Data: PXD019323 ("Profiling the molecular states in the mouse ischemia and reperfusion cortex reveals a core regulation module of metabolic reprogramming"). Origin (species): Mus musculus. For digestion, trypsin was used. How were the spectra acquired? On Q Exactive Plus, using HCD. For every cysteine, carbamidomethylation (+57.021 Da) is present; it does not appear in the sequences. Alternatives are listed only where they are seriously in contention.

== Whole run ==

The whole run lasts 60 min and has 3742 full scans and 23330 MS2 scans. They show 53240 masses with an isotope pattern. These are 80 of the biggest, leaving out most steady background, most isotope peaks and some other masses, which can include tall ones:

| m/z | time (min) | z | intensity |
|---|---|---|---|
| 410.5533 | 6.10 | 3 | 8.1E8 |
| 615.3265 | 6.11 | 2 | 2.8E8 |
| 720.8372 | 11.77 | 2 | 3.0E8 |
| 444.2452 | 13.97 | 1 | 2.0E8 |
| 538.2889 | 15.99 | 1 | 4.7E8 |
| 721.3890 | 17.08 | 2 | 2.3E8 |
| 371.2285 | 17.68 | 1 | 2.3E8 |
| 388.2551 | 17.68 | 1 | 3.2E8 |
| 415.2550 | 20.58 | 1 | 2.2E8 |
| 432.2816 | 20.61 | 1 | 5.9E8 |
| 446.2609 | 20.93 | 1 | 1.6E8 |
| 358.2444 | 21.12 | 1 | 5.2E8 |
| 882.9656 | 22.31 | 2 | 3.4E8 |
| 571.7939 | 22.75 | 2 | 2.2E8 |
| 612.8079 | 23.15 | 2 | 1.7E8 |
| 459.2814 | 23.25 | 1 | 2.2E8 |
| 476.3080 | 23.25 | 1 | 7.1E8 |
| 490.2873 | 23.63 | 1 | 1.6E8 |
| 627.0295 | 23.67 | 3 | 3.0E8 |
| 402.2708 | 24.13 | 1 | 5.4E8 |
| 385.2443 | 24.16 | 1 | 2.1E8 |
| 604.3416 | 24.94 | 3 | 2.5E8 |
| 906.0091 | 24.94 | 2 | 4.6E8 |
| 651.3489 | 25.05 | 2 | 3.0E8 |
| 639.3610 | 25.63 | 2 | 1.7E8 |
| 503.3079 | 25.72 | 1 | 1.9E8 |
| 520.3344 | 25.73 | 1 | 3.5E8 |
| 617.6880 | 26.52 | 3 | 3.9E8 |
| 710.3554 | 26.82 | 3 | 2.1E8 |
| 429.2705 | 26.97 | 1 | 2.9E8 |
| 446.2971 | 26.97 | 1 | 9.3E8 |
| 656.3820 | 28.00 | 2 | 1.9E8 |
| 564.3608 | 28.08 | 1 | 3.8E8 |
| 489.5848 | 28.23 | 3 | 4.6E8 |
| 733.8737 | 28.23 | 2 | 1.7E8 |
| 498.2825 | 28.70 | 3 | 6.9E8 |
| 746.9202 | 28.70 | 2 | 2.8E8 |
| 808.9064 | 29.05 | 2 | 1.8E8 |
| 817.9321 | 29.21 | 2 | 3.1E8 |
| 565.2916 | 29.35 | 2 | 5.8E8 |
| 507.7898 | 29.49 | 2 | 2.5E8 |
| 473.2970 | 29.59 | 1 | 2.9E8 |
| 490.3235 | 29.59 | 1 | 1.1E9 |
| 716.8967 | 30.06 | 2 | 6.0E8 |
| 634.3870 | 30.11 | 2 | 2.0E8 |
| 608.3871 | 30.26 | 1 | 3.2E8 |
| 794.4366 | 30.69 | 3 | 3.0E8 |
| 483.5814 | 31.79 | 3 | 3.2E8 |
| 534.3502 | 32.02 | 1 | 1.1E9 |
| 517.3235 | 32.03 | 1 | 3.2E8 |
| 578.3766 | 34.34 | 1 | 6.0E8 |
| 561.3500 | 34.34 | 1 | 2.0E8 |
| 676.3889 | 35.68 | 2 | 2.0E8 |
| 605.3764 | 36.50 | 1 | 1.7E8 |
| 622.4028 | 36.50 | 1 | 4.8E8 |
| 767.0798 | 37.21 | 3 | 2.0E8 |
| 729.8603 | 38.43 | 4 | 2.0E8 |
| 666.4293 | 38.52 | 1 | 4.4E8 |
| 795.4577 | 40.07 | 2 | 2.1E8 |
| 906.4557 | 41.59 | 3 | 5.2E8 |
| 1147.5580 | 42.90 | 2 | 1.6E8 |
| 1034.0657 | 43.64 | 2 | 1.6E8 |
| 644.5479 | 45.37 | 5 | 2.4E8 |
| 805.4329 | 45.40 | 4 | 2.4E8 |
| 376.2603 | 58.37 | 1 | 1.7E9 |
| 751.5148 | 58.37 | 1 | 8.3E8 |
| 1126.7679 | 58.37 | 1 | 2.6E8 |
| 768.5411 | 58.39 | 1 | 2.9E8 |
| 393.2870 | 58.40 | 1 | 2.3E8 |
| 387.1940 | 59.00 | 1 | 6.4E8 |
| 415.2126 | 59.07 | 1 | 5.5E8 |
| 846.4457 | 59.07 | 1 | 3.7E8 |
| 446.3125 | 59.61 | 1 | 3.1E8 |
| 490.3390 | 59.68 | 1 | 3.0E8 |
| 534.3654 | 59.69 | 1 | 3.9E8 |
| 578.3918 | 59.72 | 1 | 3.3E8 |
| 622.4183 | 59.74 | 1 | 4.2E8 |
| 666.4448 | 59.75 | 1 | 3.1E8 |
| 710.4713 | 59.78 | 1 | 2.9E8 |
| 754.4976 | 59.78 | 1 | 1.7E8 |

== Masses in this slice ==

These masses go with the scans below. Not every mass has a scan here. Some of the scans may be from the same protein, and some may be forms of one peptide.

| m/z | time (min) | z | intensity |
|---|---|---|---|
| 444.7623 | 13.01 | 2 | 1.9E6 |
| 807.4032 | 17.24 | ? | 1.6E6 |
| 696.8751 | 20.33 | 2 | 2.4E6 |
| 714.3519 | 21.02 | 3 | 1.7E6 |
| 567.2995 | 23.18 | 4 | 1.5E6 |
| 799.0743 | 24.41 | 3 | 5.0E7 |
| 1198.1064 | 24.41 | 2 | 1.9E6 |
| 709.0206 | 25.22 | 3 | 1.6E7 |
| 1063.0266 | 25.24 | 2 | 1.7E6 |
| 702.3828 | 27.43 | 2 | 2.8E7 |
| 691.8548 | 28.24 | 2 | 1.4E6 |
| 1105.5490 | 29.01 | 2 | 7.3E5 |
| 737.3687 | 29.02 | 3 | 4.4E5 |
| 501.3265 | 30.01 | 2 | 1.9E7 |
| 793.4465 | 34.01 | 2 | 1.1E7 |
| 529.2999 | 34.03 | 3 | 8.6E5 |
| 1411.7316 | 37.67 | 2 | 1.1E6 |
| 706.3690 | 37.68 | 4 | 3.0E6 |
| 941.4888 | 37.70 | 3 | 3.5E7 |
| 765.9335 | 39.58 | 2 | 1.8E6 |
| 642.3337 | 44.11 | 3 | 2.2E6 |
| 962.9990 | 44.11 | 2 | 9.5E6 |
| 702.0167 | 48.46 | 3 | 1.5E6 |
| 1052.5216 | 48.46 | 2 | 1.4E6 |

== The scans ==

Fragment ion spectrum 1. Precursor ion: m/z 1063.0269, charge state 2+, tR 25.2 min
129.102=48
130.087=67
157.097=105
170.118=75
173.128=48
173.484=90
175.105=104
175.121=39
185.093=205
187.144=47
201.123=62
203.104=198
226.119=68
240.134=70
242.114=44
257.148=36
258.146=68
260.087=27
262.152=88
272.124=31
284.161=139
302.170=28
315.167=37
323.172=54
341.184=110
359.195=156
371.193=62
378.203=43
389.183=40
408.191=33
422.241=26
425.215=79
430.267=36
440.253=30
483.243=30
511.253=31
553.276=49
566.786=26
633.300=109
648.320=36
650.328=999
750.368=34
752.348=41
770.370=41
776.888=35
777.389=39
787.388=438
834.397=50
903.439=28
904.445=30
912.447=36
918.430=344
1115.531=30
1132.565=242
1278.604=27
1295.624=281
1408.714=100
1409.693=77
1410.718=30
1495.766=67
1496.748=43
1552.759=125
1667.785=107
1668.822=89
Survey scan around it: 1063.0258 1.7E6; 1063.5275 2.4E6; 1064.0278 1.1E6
Sequence: TTVGVDGSLYK[hydroxyisobutyryl]MHPQYSR (0.90)
Protein: Hexokinase-1 (Hk1, P17710)
Assignments: y1 (175.12), y2 (262.15), y3 (425.22), y4 (553.28), y5 (650.33), y6 (787.39), y7 (918.43), y8 (1132.57), y9 (1295.62), y9++ (648.32), y10 (1408.71), y12 (1552.76), y12++ (776.89), y13 (1667.79), y13++ (834.40), y15++ (912.45), b2 (203.10), b3 (302.17), b4 (359.20), y3-NH3 (408.19), y5-NH3 (633.30), y6-NH3 (770.37), y8-NH3 (1115.53), y9-NH3 (1278.60), y15-H2O++ (903.44), b2-H2O (185.09), b3-H2O (284.16), b4-H2O (341.18), b5-H2O (440.25), a2 (175.11), internal VG-CO (129.10), internal VG (157.10), internal TV-CO (173.13), internal TV (201.12), internal PQ (226.12), internal TVG-H2O (240.13), internal TVG (258.15), internal DGS (260.09), internal GVD (272.12), internal VGVD (371.19), internal YK[hydroxyisobutyryl] (378.20), internal PQY (389.18), internal K[hydroxyisobutyryl]MH (483.24), y12++ iso1 (777.39)

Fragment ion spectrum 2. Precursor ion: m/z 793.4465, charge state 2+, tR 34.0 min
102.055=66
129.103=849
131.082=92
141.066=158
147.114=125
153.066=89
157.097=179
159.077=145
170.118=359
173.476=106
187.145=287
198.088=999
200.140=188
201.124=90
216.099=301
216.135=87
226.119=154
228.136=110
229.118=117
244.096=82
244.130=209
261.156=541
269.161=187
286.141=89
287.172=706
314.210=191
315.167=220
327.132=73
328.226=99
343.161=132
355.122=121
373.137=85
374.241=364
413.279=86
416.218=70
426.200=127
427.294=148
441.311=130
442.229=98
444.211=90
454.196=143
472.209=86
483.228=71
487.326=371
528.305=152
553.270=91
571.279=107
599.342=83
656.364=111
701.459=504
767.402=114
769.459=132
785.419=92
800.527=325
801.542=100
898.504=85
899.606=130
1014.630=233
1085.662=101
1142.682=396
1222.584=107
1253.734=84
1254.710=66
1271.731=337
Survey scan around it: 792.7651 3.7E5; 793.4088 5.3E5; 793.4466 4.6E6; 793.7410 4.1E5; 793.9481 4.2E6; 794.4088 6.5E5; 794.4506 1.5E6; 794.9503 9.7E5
Sequence: ASGVEGADVVK[hydroxyisobutyryl]LLNK (0.90)
Protein: Hexokinase-1 (Hk1, P17710)
Assignments: y1 (147.11), y2 (261.16), y3 (374.24), y4 (487.33), y5 (701.46), y6 (800.53), y8 (1014.63), y9 (1085.66), y10 (1142.68), y11 (1271.73), b2 (159.08), b3 (216.10), b4 (315.17), b5 (444.21), y1-H2O (129.10), y2-NH3 (244.13), y11-NH3 (1254.71), b2-H2O (141.07), b3-H2O (198.09), b5-H2O (426.20), a2 (131.08), a4 (287.17), a5 (416.22), internal GV (157.10), internal LN-CO (200.14), internal VE-CO (201.12), internal LN (228.14), internal VE (229.12), internal GAD (244.10), internal GVE (286.14), internal VK[hydroxyisobutyryl] (314.21), internal K[hydroxyisobutyryl]L (328.23), internal GVEG (343.16), internal EGAD (373.14), internal VVK[hydroxyisobutyryl] (413.28), internal VK[hydroxyisobutyryl]L (427.29), internal K[hydroxyisobutyryl]LL (441.31), internal DVVK[hydroxyisobutyryl] (528.31), E immonium (102.06)

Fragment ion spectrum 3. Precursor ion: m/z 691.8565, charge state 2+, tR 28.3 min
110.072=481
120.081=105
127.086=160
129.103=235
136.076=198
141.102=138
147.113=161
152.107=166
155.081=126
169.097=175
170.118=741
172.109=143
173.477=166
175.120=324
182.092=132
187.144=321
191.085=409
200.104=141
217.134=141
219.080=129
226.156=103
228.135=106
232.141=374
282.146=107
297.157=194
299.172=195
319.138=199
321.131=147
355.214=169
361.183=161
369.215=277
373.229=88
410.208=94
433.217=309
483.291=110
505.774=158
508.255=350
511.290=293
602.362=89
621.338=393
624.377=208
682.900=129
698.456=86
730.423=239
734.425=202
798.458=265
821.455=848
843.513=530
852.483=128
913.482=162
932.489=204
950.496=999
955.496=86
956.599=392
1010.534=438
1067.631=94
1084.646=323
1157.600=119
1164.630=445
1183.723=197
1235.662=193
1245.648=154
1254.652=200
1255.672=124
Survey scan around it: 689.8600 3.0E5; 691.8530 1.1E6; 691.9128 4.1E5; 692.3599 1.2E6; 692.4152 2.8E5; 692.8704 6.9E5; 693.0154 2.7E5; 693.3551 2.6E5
Sequence: M[Oxidation]AK[hydroxyisobutyryl]ESLLFEGR (0.90)
Protein: Hexokinase-1 (Hk1, P17710)
Assignments: y1 (175.12), y2 (232.14), y3 (361.18), y4 (508.26), y5 (621.34), y6 (734.43), y7 (821.46), y8 (950.50), y9 (1164.63), y10 (1235.66), b2 (219.08), b3 (433.22), y8-H2O (932.49), b2-CH4SO (155.08), b3-CH4SO (369.22), a2 (191.09), F immonium (120.08)

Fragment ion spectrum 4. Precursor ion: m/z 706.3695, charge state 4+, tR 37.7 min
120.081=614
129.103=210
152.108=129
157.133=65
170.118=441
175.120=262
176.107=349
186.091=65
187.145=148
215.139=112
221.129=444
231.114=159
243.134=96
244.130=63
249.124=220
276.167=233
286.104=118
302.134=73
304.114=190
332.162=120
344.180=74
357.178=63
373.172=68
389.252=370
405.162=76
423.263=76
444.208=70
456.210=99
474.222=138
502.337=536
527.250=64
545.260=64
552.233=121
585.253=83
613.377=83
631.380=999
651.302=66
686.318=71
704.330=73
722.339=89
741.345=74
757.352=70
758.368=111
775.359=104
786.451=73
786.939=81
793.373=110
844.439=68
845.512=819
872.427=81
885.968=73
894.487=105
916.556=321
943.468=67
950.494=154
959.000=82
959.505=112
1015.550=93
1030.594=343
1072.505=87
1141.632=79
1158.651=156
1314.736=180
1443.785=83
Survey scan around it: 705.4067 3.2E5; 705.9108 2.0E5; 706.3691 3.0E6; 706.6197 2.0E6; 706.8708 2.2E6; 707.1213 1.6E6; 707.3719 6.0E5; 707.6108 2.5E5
Sequence: FTTSDVAAIETDKEGVQNAK[hydroxyisobutyryl]EILTR (0.90)
Protein: Hexokinase-1 (Hk1, P17710)
Assignments: y1 (175.12), y2 (276.17), y3 (389.25), y4 (502.34), y5 (631.38), y6 (845.51), y6++ (423.26), y7 (916.56), y8 (1030.59), y9 (1158.65), y11 (1314.74), y12 (1443.79), y13++ (786.45), y15++ (894.49), y16++ (959.00), y17++ (1015.55), b2 (249.12), b5 (552.23), b6 (651.30), b7 (722.34), b8 (793.37), y5-H2O (613.38), y9-NH3 (1141.63), y15-NH3++ (885.97), y16-NH3++ (950.49), b2-H2O (231.11), b3-H2O (332.16), b7-H2O (704.33), b8-H2O (775.36), a2 (221.13), internal LT-CO (187.15), internal LT (215.14), internal IE (243.13), internal DK (244.13), internal TSD-H2O (286.10), internal SDV (302.13), internal TSD (304.11), internal K[hydroxyisobutyryl]E (344.18), internal DVAA (357.18), internal DKE (373.17), internal TTSD (405.16), internal ETDK (474.22), F immonium (120.08), y16++ iso1 (959.51)

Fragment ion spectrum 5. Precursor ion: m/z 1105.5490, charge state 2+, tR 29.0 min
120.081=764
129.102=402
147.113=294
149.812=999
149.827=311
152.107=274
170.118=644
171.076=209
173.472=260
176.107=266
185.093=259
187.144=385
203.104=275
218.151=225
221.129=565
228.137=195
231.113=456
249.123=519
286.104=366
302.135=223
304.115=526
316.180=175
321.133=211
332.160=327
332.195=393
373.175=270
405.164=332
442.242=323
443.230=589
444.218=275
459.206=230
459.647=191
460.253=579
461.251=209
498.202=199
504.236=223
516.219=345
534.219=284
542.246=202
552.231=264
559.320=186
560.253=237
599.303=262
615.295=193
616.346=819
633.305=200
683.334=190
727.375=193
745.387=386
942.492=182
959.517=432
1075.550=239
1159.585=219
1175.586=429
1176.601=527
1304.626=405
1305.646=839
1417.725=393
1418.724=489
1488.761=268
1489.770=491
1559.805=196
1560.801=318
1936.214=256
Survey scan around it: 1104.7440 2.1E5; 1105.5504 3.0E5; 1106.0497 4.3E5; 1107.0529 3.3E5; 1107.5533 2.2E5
Sequence: FTTSDVAAIETDK[hydroxyisobutyryl]EGVQNAK (0.90)
Protein: Hexokinase-1 (Hk1, P17710)
Assignments: y1 (147.11), y2 (218.15), y3 (332.20), y4 (460.25), y5 (559.32), y6 (616.35), y7 (745.39), y8 (959.52), y10 (1175.59), y11 (1304.63), y12 (1417.73), y13 (1488.76), y14 (1559.81), b2 (249.12), b5 (552.23), y1-H2O (129.10), y4-H2O (442.24), y4-NH3 (443.23), y7-H2O (727.38), y8-NH3 (942.49), b2-H2O (231.11), b3-H2O (332.16), b5-H2O (534.22), a2 (221.13), internal TT-H2O (185.09), internal TT (203.10), internal VQ (228.14), internal TSD-H2O (286.10), internal SDV (302.14), internal TSD (304.12), internal SDVA (373.18), internal TTSD (405.16), F immonium (120.08), y12 iso1 (1418.72), y14 iso1 (1560.80)

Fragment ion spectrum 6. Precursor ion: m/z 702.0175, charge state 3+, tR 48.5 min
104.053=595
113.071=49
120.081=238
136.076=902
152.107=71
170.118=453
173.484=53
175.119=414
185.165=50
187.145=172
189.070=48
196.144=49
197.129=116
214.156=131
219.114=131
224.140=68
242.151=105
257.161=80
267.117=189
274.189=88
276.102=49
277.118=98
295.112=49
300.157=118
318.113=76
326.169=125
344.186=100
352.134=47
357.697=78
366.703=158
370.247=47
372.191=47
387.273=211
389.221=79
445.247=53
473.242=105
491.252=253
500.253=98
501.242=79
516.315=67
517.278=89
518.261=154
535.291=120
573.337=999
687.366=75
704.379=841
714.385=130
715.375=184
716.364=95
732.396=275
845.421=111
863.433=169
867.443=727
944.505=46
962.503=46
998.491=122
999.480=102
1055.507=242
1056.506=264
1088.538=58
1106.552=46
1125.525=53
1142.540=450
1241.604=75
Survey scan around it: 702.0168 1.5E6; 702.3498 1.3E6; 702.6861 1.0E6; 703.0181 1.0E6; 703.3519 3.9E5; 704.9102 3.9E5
Sequence: QLFEK[hydroxyisobutyryl]MVSGMYMGELVR (0.90)
Protein: Hexokinase-1 (Hk1, P17710)
Assignments: y1 (175.12), y2 (274.19), y3 (387.27), y4 (516.32), y5 (573.34), y6 (704.38), y7 (867.44), y8 (998.49), y9 (1055.51), y10 (1142.54), y11 (1241.60), b2 (242.15), b3 (389.22), b4 (518.26), b5 (732.40), b5++ (366.70), b6 (863.43), b7 (962.50), b9 (1106.55), y2-NH3 (257.16), y3-NH3 (370.25), y10-NH3 (1125.53), b2-H2O (224.14), b3-NH3 (372.19), b4-H2O (500.25), b4-NH3 (501.24), b5-H2O (714.39), b5-NH3 (715.38), b5-H2O++ (357.70), b6-H2O (845.42), b7-H2O (944.51), b7-NH3++ (473.24), b9-H2O (1088.54), a2 (214.16), internal GM (189.07), internal MY-CO (267.12), internal SGM (276.10), internal FE (277.12), internal MY (295.11), internal GEL (300.16), internal MGE (318.11), internal EK[hydroxyisobutyryl] (344.19), internal GMY (352.13), internal K[hydroxyisobutyryl]MV (445.25), internal FEK[hydroxyisobutyryl] (491.25), M immonium (104.05), F immonium (120.08), Y immonium (136.08), y9 iso1 (1056.51)

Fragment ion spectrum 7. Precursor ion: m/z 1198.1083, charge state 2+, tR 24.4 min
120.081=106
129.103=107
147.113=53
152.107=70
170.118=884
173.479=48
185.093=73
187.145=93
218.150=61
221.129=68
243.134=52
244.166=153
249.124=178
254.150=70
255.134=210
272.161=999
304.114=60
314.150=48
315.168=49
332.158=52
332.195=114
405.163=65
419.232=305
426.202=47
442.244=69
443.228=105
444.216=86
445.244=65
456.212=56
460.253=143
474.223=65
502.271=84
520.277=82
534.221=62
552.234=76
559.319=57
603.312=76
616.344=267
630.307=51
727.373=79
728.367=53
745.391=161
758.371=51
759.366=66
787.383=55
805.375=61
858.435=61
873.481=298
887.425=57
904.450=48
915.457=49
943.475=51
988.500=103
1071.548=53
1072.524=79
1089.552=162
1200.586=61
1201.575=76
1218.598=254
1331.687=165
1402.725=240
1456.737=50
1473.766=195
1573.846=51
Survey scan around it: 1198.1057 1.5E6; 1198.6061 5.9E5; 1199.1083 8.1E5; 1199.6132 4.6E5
Relative to scan 5, the neutral mass is about 185.12 Da heavier. The peaks in common include that scan's y1, y2, y3, y4, y5, y6 and y7.
Sequence: GK[hydroxyisobutyryl]FTTSDVAAIETDKEGVQNAK (0.90)
Protein: Hexokinase-1 (Hk1, P17710)
Assignments: y1 (147.11), y2 (218.15), y3 (332.20), y4 (460.25), y5 (559.32), y6 (616.34), y7 (745.39), y8 (873.48), y9 (988.50), y10 (1089.55), y11 (1218.60), y12 (1331.69), y13 (1402.73), y14 (1473.77), b2 (272.16), b3 (419.23), b4 (520.28), y1-H2O (129.10), y3-NH3 (315.17), y4-H2O (442.24), y4-NH3 (443.23), y7-H2O (727.37), y7-NH3 (728.37), y10-H2O (1071.55), y10-NH3 (1072.52), y11-H2O (1200.59), y11-NH3 (1201.58), y14-NH3 (1456.74), b2-H2O (254.15), b2-NH3 (255.13), b4-H2O (502.27), b5-H2O (603.31), b7-H2O (805.38), b8-H2O (904.45), a2 (244.17), internal FT-CO (221.13), internal IE (243.13), internal FT (249.12), internal TSD (304.11), internal QNA (314.15), internal TTSD (405.16), internal ETDK (474.22), F immonium (120.08)

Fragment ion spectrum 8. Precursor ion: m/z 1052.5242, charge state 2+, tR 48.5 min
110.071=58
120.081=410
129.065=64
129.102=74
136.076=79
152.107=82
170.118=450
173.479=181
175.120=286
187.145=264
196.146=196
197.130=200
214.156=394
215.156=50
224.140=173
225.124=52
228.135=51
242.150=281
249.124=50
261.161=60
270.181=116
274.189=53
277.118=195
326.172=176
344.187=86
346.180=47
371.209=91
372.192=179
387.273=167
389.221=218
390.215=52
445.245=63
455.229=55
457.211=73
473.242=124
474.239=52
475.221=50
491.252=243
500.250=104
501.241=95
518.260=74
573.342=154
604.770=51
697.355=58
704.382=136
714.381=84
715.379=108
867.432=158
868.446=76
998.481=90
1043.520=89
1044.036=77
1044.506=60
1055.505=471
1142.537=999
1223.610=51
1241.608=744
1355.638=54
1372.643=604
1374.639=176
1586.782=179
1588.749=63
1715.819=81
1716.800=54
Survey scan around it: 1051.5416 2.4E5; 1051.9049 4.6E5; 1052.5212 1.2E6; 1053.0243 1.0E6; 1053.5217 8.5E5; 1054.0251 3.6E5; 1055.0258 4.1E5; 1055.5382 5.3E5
The same neutral mass as scan 6, at another charge and at about the same time. Shared peaks include scan 6's y3, y5, y6, y7, y8, y9, y10 and y11.
Sequence: QLFEK[hydroxyisobutyryl]MVSGMYMGELVR (0.90)
Protein: Hexokinase-1 (Hk1, P17710)
Assignments: y1 (175.12), y2 (274.19), y3 (387.27), y5 (573.34), y6 (704.38), y7 (867.43), y8 (998.48), y9 (1055.51), y10 (1142.54), y11 (1241.61), y12 (1372.64), y13 (1586.78), y14 (1715.82), b2 (242.15), b3 (389.22), b4 (518.26), b13 (1588.75), y11-H2O (1223.61), y12-NH3 (1355.64), b2-H2O (224.14), b2-NH3 (225.12), b3-H2O (371.21), b3-NH3 (372.19), b4-H2O (500.25), b4-NH3 (501.24), b5-H2O (714.38), b5-NH3 (715.38), a2 (214.16), prec-H2O++ (1043.52), internal FE-CO (249.12), internal LF (261.16), internal FE (277.12), internal K[hydroxyisobutyryl]M (346.18), internal EK[hydroxyisobutyryl]M-H2O (457.21), internal FEK[hydroxyisobutyryl]-H2O (473.24), internal EK[hydroxyisobutyryl]M (475.22), internal FEK[hydroxyisobutyryl] (491.25), F immonium (120.08), Y immonium (136.08)

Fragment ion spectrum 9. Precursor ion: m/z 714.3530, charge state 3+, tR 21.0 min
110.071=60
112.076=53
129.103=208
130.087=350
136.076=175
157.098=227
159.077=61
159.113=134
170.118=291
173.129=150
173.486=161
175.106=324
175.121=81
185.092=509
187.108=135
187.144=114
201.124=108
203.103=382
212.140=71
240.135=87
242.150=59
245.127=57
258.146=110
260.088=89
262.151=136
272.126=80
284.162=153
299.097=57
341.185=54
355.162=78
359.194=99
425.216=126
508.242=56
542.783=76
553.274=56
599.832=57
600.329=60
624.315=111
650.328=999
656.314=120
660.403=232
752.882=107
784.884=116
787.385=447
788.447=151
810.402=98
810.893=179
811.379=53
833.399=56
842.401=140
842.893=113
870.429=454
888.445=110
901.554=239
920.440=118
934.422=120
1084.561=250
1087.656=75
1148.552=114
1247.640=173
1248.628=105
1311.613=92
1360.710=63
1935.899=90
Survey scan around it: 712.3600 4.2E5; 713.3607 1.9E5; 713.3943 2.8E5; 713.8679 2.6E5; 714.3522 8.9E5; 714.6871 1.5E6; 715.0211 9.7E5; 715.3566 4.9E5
Compared with scan 1, the neutral mass is about 16.00 Da heavier. Recurring here: that scan's b2, b4, y1, y2, y3, y4, y5 and y6. Shifted by that mass, divided by the ion's charge: scan 1's y7 to 934.42, y8 to 1148.55, y9 to 1311.61, y9++ to 656.31, y12++ to 784.88.
Sequence: TTVGVDGSLYK[hydroxyisobutyryl]M[Oxidation]HPQYSR (0.90)
Protein: Hexokinase-1 (Hk1, P17710)
Assignments: y1 (175.12), y2 (262.15), y3 (425.22), y4 (553.27), y5 (650.33), y6 (787.39), y7 (934.42), y8 (1148.55), y9 (1311.61), y9++ (656.31), y12++ (784.88), y13++ (842.40), y15++ (920.44), b2 (203.10), b4 (359.19), y2-NH3 (245.13), y7-CH4SO (870.43), y8-CH4SO (1084.56), y9-CH4SO++ (624.32), y10-CH4SO (1360.71), y12-CH4SO++ (752.88), y13-CH4SO++ (810.40), y13-H2O++ (833.40), y15-CH4SO++ (888.45), b2-H2O (185.09), b3-H2O (284.16), b4-H2O (341.19), a2 (175.11), internal VG-CO (129.10), internal VG (157.10), internal TV-CO (173.13), internal TV (201.12), internal TVG-H2O (240.14), internal TVG (258.15), internal DGS (260.09), internal GVD (272.13), H immonium (110.07), Y immonium (136.08)

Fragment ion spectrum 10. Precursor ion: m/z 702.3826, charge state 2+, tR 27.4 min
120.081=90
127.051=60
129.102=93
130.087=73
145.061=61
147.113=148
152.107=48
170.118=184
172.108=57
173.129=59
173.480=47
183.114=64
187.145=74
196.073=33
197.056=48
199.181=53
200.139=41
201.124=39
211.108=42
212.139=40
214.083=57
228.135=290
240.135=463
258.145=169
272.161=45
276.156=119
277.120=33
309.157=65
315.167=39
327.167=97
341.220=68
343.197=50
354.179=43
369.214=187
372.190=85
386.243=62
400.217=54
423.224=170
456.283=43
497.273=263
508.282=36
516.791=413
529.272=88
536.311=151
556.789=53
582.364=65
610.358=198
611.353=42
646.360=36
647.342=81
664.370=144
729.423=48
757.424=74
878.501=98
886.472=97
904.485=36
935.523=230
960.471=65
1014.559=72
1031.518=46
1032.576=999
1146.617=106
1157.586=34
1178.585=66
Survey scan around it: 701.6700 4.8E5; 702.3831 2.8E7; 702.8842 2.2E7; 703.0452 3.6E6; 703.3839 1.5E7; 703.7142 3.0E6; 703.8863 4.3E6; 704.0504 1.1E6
Sequence: GSLNPGK[hydroxyisobutyryl]QLFEK (0.90)
Protein: Hexokinase-1 (Hk1, P17710) (or a close relative)
Assignments: y1 (147.11), y2 (276.16), y3 (423.22), y4 (536.31), y5 (664.37), y6 (878.50), y7 (935.52), y8 (1032.58), y8++ (516.79), y9 (1146.62), b2 (145.06), b3 (258.15), b4 (372.19), y1-H2O (129.10), y1-NH3 (130.09), y5-H2O (646.36), y5-NH3 (647.34), y8-H2O (1014.56), y8-NH3++ (508.28), b2-H2O (127.05), b3-H2O (240.14), b4-H2O (354.18), internal SL-CO (173.13), internal SL-H2O (183.11), internal LN-CO (200.14), internal SL (201.12), internal LN (228.14), internal GK[hydroxyisobutyryl] (272.16), internal FE (277.12), internal SLN (315.17), internal K[hydroxyisobutyryl]Q (343.20), internal PGK[hydroxyisobutyryl] (369.21), internal GK[hydroxyisobutyryl]Q (400.22), internal K[hydroxyisobutyryl]QL (456.28), internal PGK[hydroxyisobutyryl]Q (497.27), internal PGK[hydroxyisobutyryl]QL (610.36), internal PGK[hydroxyisobutyryl]QLF (757.42), F immonium (120.08)

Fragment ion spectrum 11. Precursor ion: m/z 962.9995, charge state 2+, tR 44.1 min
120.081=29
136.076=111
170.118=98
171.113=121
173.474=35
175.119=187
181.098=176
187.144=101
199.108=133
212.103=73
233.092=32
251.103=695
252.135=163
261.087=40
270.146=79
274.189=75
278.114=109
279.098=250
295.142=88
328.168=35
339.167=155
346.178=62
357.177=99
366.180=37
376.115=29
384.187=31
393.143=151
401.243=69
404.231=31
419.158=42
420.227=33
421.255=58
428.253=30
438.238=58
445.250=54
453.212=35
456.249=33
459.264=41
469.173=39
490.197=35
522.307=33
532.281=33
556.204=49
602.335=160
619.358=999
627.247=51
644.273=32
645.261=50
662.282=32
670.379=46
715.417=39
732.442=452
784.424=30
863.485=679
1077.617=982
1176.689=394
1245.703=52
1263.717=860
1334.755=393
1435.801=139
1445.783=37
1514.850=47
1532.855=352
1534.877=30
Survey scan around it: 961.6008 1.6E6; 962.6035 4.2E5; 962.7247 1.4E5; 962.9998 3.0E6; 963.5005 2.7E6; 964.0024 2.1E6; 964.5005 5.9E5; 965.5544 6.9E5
Sequence: DYNPTASVK[hydroxyisobutyryl]MLPTFVR (0.90)
Protein: Hexokinase-1 (Hk1, P17710)
Assignments: y1 (175.12), y2 (274.19), y3 (421.26), y4 (522.31), y5 (619.36), y6 (732.44), y7 (863.49), y8 (1077.62), y9 (1176.69), y10 (1263.72), y11 (1334.76), y12 (1435.80), y13 (1532.86), b2 (279.10), b3 (393.14), b4 (490.20), b6 (662.28), y3-NH3 (404.23), y5-NH3 (602.34), y6-NH3 (715.42), y10-H2O (1245.70), y13-H2O (1514.85), b2-H2O (261.09), b3-NH3 (376.12), b6-H2O (644.27), b6-NH3 (645.26), a2 (251.10), internal PT-CO (171.11), internal PT-H2O (181.10), internal PT (199.11), internal NP (212.10), internal PTA-H2O (252.14), internal PTA (270.15), internal YN (278.11), internal K[hydroxyisobutyryl]M (346.18), internal PTAS (357.18), internal NPTA (384.19), internal SVK[hydroxyisobutyryl] (401.24), internal VK[hydroxyisobutyryl]M (445.25), internal PTASV (456.25), internal K[hydroxyisobutyryl]ML (459.26), internal SVK[hydroxyisobutyryl]M (532.28), internal PTASVK[hydroxyisobutyryl] (670.38), F immonium (120.08), Y immonium (136.08)

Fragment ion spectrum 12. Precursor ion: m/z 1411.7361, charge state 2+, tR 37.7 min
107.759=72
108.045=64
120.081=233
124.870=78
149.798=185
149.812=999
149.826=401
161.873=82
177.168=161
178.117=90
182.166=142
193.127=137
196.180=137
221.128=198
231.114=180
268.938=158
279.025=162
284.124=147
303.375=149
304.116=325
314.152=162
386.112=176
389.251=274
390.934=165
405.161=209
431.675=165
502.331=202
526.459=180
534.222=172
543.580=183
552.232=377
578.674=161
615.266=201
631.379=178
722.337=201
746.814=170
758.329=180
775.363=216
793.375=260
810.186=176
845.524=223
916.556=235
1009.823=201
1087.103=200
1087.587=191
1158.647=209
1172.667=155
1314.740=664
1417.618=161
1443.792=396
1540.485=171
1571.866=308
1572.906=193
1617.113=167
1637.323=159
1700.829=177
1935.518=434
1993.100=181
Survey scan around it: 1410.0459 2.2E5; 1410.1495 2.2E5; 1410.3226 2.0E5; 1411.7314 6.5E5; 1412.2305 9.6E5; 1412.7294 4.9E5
Same neutral mass as scan 4, at another charge and at about the same time. The peaks in common include that scan's y3, y4, y5, y6, y7, y9, y11 and y12.
Sequence: FTTSDVAAIETDKEGVQNAK[hydroxyisobutyryl]EILTR (0.90)
Protein: Hexokinase-1 (Hk1, P17710)
Assignments: y3 (389.25), y4 (502.33), y5 (631.38), y6 (845.52), y7 (916.56), y9 (1158.65), y11 (1314.74), y12 (1443.79), y13 (1571.87), b5 (552.23), b7 (722.34), b8 (793.38), b2-H2O (231.11), b5-H2O (534.22), b8-H2O (775.36), a2 (221.13), internal TSD (304.12), internal TTSD (405.16), F immonium (120.08)

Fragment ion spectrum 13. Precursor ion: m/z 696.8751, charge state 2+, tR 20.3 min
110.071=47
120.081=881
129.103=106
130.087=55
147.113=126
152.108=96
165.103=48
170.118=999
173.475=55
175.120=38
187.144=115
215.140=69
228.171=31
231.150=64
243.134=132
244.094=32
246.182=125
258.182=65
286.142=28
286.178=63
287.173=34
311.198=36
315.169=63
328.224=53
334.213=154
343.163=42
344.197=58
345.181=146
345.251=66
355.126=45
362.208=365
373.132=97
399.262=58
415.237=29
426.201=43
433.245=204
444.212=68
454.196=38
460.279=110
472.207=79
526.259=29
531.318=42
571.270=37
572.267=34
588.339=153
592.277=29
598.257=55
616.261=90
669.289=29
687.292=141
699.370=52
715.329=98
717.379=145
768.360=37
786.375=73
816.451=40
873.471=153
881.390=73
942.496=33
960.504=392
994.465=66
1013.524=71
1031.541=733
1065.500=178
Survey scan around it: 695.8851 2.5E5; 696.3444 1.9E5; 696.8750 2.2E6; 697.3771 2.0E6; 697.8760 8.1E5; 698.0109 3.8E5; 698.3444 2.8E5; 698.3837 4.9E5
Sequence: FK[hydroxyisobutyryl]ASGVEGADVVK (0.90)
Protein: Hexokinase-1 (Hk1, P17710)
Assignments: y1 (147.11), y2 (246.18), y3 (345.25), y4 (460.28), y5 (531.32), y6 (588.34), y7 (717.38), y8 (816.45), y9 (873.47), y10 (960.50), y11 (1031.54), b2 (362.21), b3 (433.25), y1-H2O (129.10), y1-NH3 (130.09), y2-H2O (228.17), y3-NH3 (328.22), y7-H2O (699.37), y10-H2O (942.50), y11-H2O (1013.52), b2-H2O (344.20), b2-NH3 (345.18), b3-H2O (415.24), a2 (334.21), internal GAD (244.09), internal K[hydroxyisobutyryl]A-CO (258.18), internal GVE (286.14), internal K[hydroxyisobutyryl]A (286.18), internal ASGV (315.17), internal GVEG (343.16), F immonium (120.08)

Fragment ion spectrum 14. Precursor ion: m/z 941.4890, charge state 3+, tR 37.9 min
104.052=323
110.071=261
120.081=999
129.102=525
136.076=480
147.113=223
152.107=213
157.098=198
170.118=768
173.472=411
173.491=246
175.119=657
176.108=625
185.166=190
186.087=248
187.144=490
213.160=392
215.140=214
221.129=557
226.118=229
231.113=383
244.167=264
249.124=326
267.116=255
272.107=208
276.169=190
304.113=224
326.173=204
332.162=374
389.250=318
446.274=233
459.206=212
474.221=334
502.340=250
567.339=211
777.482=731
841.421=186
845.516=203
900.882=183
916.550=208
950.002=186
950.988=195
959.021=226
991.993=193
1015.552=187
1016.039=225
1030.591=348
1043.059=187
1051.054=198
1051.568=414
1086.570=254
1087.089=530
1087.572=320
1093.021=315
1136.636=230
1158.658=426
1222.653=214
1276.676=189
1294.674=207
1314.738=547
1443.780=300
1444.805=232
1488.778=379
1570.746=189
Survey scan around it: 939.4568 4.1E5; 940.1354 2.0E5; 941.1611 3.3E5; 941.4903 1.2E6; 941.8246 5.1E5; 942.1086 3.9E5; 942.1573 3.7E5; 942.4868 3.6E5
Same neutral mass as scan 4, in a different charge state and at about the same time. The peaks in common include scan 4's y4, y6, y7, y8, y9, y11, y12 and y17++.
Sequence: FTTSDVAAIETDKEGVQNAK[hydroxyisobutyryl]EILTR (0.90)
Protein: Hexokinase-1 (Hk1, P17710)
Assignments: y1 (175.12), y2 (276.17), y3 (389.25), y4 (502.34), y6 (845.52), y7 (916.55), y8 (1030.59), y9 (1158.66), y11 (1314.74), y12 (1443.78), y17++ (1015.55), y18++ (1051.05), y19++ (1086.57), b2 (249.12), y16-H2O++ (950.00), b2-H2O (231.11), b3-H2O (332.16), a2 (221.13), internal TSD (304.11), internal ETDK (474.22), F immonium (120.08)

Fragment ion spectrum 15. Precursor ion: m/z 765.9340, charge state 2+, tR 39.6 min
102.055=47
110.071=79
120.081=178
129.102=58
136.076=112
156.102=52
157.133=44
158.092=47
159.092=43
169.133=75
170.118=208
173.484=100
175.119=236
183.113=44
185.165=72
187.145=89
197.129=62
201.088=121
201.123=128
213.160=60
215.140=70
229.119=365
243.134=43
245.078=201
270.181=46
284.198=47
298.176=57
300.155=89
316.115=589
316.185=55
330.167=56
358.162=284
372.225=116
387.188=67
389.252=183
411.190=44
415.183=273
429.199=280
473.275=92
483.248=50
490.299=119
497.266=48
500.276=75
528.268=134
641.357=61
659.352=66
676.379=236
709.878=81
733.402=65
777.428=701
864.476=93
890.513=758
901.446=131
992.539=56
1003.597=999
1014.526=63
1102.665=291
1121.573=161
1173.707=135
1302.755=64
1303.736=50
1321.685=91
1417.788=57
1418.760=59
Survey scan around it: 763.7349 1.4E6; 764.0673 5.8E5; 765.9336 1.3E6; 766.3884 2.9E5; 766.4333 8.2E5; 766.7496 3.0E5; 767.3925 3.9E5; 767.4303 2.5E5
Sequence: IDEAVLITWTK[hydroxyisobutyryl]R (0.90)
Protein: Hexokinase-1 (Hk1, P17710)
Assignments: y1 (175.12), y2 (389.25), y3 (490.30), y4 (676.38), y5 (777.43), y6 (890.51), y7 (1003.60), y8 (1102.67), y9 (1173.71), y10 (1302.76), b2 (229.12), b3 (358.16), b4 (429.20), b5 (528.27), b6 (641.36), y1-NH3 (158.09), y2-NH3 (372.23), y3-NH3 (473.28), y4-NH3 (659.35), b4-H2O (411.19), a2 (201.12), a3 (330.17), a5 (500.28), internal VL-CO (185.17), internal IT-CO (187.15), internal IT-H2O (197.13), internal EA (201.09), internal VL (213.16), internal IT (215.14), internal DE (245.08), internal AVL (284.20), internal TK[hydroxyisobutyryl]-H2O (298.18), internal EAV (300.16), internal DEA (316.12), internal TK[hydroxyisobutyryl] (316.19), internal DEAV (415.18), E immonium (102.06), W immonium (159.09)

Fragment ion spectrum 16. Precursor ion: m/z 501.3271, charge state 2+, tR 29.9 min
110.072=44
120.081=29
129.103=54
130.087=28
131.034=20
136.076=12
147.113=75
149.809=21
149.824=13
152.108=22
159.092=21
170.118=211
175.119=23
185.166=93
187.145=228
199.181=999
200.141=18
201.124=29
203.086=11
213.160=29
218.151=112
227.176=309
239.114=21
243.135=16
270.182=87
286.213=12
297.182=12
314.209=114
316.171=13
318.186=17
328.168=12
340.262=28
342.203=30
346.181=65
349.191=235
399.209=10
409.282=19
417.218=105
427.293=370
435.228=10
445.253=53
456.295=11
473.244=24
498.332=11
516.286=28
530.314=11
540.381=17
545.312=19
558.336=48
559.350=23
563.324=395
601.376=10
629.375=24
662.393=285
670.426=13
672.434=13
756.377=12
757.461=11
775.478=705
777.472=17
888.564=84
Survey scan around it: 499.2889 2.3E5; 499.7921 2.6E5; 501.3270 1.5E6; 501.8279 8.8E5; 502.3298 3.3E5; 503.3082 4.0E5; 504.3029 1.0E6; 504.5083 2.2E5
Sequence: LILVK[hydroxyisobutyryl]MAK (0.90)
Protein: Hexokinase-1 (Hk1, P17710) (or a close relative)
Assignments: y1 (147.11), y2 (218.15), y3 (349.19), y4 (563.32), y5 (662.39), y6 (775.48), y7 (888.56), b2 (227.18), b3 (340.26), y1-H2O (129.10), y1-NH3 (130.09), y2-H2O (200.14), y2-NH3 (201.12), y4-H2O (545.31), a2 (199.18), internal LV-CO (185.17), internal MA (203.09), internal LV (213.16), internal VK[hydroxyisobutyryl]-CO (286.21), internal VK[hydroxyisobutyryl] (314.21), internal K[hydroxyisobutyryl]M-CO (318.19), internal K[hydroxyisobutyryl]M (346.18), internal K[hydroxyisobutyryl]MA (417.22), internal LVK[hydroxyisobutyryl] (427.29), internal VK[hydroxyisobutyryl]M (445.25), internal VK[hydroxyisobutyryl]MA (516.29), internal ILVK[hydroxyisobutyryl] (540.38), internal LVK[hydroxyisobutyryl]M (558.34)

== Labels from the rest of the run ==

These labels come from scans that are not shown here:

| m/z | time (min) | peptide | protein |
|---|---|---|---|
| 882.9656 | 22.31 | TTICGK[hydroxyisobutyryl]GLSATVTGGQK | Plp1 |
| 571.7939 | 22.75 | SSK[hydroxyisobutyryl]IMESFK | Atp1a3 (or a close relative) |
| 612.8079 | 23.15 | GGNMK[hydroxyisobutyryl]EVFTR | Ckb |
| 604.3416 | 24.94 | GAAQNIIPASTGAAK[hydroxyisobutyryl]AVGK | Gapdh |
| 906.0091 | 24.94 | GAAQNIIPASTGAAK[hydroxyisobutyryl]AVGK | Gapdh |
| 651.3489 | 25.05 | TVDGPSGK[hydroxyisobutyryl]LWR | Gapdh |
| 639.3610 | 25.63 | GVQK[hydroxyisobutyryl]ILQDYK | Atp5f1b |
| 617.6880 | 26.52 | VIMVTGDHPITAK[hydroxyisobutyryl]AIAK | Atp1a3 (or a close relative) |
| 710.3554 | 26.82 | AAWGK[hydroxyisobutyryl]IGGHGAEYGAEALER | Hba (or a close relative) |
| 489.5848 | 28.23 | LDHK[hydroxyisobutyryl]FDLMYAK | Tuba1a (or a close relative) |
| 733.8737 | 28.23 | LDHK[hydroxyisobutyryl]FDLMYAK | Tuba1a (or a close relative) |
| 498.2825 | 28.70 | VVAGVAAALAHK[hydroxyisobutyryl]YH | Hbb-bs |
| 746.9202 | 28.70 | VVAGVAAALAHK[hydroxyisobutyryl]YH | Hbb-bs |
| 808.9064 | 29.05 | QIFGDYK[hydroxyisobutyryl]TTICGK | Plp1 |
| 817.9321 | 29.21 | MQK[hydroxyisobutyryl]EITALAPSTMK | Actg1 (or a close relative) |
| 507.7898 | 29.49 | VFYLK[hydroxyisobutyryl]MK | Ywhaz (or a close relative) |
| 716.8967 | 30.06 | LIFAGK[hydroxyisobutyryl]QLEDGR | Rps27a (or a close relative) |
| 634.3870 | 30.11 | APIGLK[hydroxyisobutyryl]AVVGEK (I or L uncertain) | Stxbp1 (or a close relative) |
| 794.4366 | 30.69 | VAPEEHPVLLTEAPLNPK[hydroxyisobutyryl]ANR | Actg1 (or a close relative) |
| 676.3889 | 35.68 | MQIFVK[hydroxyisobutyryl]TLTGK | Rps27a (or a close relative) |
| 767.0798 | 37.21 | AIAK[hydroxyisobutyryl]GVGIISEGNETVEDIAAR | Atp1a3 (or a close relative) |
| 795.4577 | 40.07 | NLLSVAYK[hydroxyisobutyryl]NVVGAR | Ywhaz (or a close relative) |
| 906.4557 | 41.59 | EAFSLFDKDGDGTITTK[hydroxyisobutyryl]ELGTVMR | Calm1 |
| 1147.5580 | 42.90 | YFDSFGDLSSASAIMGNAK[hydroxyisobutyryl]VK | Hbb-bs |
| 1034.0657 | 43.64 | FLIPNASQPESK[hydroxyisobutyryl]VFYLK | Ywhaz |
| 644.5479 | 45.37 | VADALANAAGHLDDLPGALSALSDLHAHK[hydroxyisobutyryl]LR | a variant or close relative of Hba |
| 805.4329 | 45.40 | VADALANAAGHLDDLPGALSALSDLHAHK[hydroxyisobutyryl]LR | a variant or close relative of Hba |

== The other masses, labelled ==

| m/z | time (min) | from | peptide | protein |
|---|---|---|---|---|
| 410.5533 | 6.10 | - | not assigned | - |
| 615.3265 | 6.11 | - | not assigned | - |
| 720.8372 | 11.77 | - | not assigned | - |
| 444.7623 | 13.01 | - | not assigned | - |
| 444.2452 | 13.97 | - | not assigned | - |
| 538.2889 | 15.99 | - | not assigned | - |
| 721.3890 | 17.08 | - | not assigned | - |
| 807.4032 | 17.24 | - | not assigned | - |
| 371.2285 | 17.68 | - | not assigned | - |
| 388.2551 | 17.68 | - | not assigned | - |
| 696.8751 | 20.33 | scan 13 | FK[hydroxyisobutyryl]ASGVEGADVVK | Hk1 |
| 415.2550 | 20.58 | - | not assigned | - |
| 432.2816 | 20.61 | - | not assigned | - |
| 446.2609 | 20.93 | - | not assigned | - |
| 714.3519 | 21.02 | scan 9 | TTVGVDGSLYK[hydroxyisobutyryl]M[Oxidation]HPQYSR | Hk1 |
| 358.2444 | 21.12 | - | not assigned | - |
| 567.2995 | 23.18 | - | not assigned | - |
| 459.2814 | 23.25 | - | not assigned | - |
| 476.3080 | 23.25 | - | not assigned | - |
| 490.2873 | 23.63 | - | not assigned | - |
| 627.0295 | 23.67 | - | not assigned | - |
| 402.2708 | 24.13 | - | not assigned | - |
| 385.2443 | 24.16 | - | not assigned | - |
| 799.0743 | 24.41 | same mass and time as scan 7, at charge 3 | GK[hydroxyisobutyryl]FTTSDVAAIETDKEGVQNAK | Hk1 |
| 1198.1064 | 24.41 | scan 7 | GK[hydroxyisobutyryl]FTTSDVAAIETDKEGVQNAK | Hk1 |
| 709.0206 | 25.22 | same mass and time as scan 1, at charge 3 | TTVGVDGSLYK[hydroxyisobutyryl]MHPQYSR | Hk1 |
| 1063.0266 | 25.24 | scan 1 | TTVGVDGSLYK[hydroxyisobutyryl]MHPQYSR | Hk1 |
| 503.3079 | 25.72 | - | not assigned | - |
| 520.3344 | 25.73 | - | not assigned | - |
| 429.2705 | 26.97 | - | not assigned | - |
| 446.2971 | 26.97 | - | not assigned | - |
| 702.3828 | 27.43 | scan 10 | GSLNPGK[hydroxyisobutyryl]QLFEK | Hk1 (or a close relative) |
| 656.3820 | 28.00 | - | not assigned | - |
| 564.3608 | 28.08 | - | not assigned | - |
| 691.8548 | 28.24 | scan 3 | M[Oxidation]AK[hydroxyisobutyryl]ESLLFEGR | Hk1 |
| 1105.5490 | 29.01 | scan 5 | FTTSDVAAIETDK[hydroxyisobutyryl]EGVQNAK | Hk1 |
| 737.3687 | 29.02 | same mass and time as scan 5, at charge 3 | FTTSDVAAIETDK[hydroxyisobutyryl]EGVQNAK | Hk1 |
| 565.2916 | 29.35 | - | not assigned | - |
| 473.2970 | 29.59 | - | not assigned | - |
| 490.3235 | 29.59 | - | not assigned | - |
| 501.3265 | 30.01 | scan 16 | LILVK[hydroxyisobutyryl]MAK | Hk1 (or a close relative) |
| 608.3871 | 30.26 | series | probably an ethoxylated polymer, in a series with steps of C2H4O | - |
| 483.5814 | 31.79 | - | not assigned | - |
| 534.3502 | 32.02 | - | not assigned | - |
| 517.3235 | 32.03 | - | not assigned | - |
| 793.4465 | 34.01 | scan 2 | ASGVEGADVVK[hydroxyisobutyryl]LLNK | Hk1 |
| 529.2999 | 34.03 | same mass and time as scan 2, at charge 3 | ASGVEGADVVK[hydroxyisobutyryl]LLNK | Hk1 |
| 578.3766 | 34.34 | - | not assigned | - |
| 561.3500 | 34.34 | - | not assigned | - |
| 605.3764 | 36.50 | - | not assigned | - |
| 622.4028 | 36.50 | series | probably an ethoxylated polymer, in a series with steps of C2H4O | - |
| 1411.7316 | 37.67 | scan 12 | FTTSDVAAIETDKEGVQNAK[hydroxyisobutyryl]EILTR | Hk1 |
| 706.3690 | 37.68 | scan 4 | FTTSDVAAIETDKEGVQNAK[hydroxyisobutyryl]EILTR | Hk1 |
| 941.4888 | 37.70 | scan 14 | FTTSDVAAIETDKEGVQNAK[hydroxyisobutyryl]EILTR | Hk1 |
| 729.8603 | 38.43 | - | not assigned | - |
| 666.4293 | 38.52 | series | probably an ethoxylated polymer, in a series with steps of C2H4O | - |
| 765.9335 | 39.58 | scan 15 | IDEAVLITWTK[hydroxyisobutyryl]R | Hk1 |
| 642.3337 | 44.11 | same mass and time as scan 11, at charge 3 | DYNPTASVK[hydroxyisobutyryl]MLPTFVR | Hk1 |
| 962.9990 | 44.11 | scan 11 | DYNPTASVK[hydroxyisobutyryl]MLPTFVR | Hk1 |
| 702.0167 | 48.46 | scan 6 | QLFEK[hydroxyisobutyryl]MVSGMYMGELVR | Hk1 |
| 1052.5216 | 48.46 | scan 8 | QLFEK[hydroxyisobutyryl]MVSGMYMGELVR | Hk1 |
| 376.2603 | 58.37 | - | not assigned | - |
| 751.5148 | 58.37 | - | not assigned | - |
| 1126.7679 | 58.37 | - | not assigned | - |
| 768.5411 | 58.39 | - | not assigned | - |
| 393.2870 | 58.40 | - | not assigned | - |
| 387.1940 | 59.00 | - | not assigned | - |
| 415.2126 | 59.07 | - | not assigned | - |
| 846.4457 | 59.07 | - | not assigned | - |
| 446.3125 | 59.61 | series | probably an ethoxylated polymer, in a series with steps of C2H4O | - |
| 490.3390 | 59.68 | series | probably an ethoxylated polymer, in a series with steps of C2H4O | - |
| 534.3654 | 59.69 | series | probably an ethoxylated polymer, in a series with steps of C2H4O | - |
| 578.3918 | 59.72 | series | probably an ethoxylated polymer, in a series with steps of C2H4O | - |
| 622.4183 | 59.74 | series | probably an ethoxylated polymer, in a series with steps of C2H4O | - |
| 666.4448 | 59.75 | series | probably an ethoxylated polymer, in a series with steps of C2H4O | - |
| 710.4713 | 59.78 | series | probably an ethoxylated polymer, in a series with steps of C2H4O | - |
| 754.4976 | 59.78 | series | probably an ethoxylated polymer, in a series with steps of C2H4O | - |

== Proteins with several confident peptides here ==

- Scans 1, 2, 3, 4, 5, 6, 7, 8, 9, 10, 11, 12, 13, 14, 15 and 16: 12 peptides of Hexokinase-1 (Hk1, P17710). These scans cover residues 110-125, 219-247, 340-379, 388-414 and 464-481 of its 974 residues. 2 of the peptides could also come from a close relative.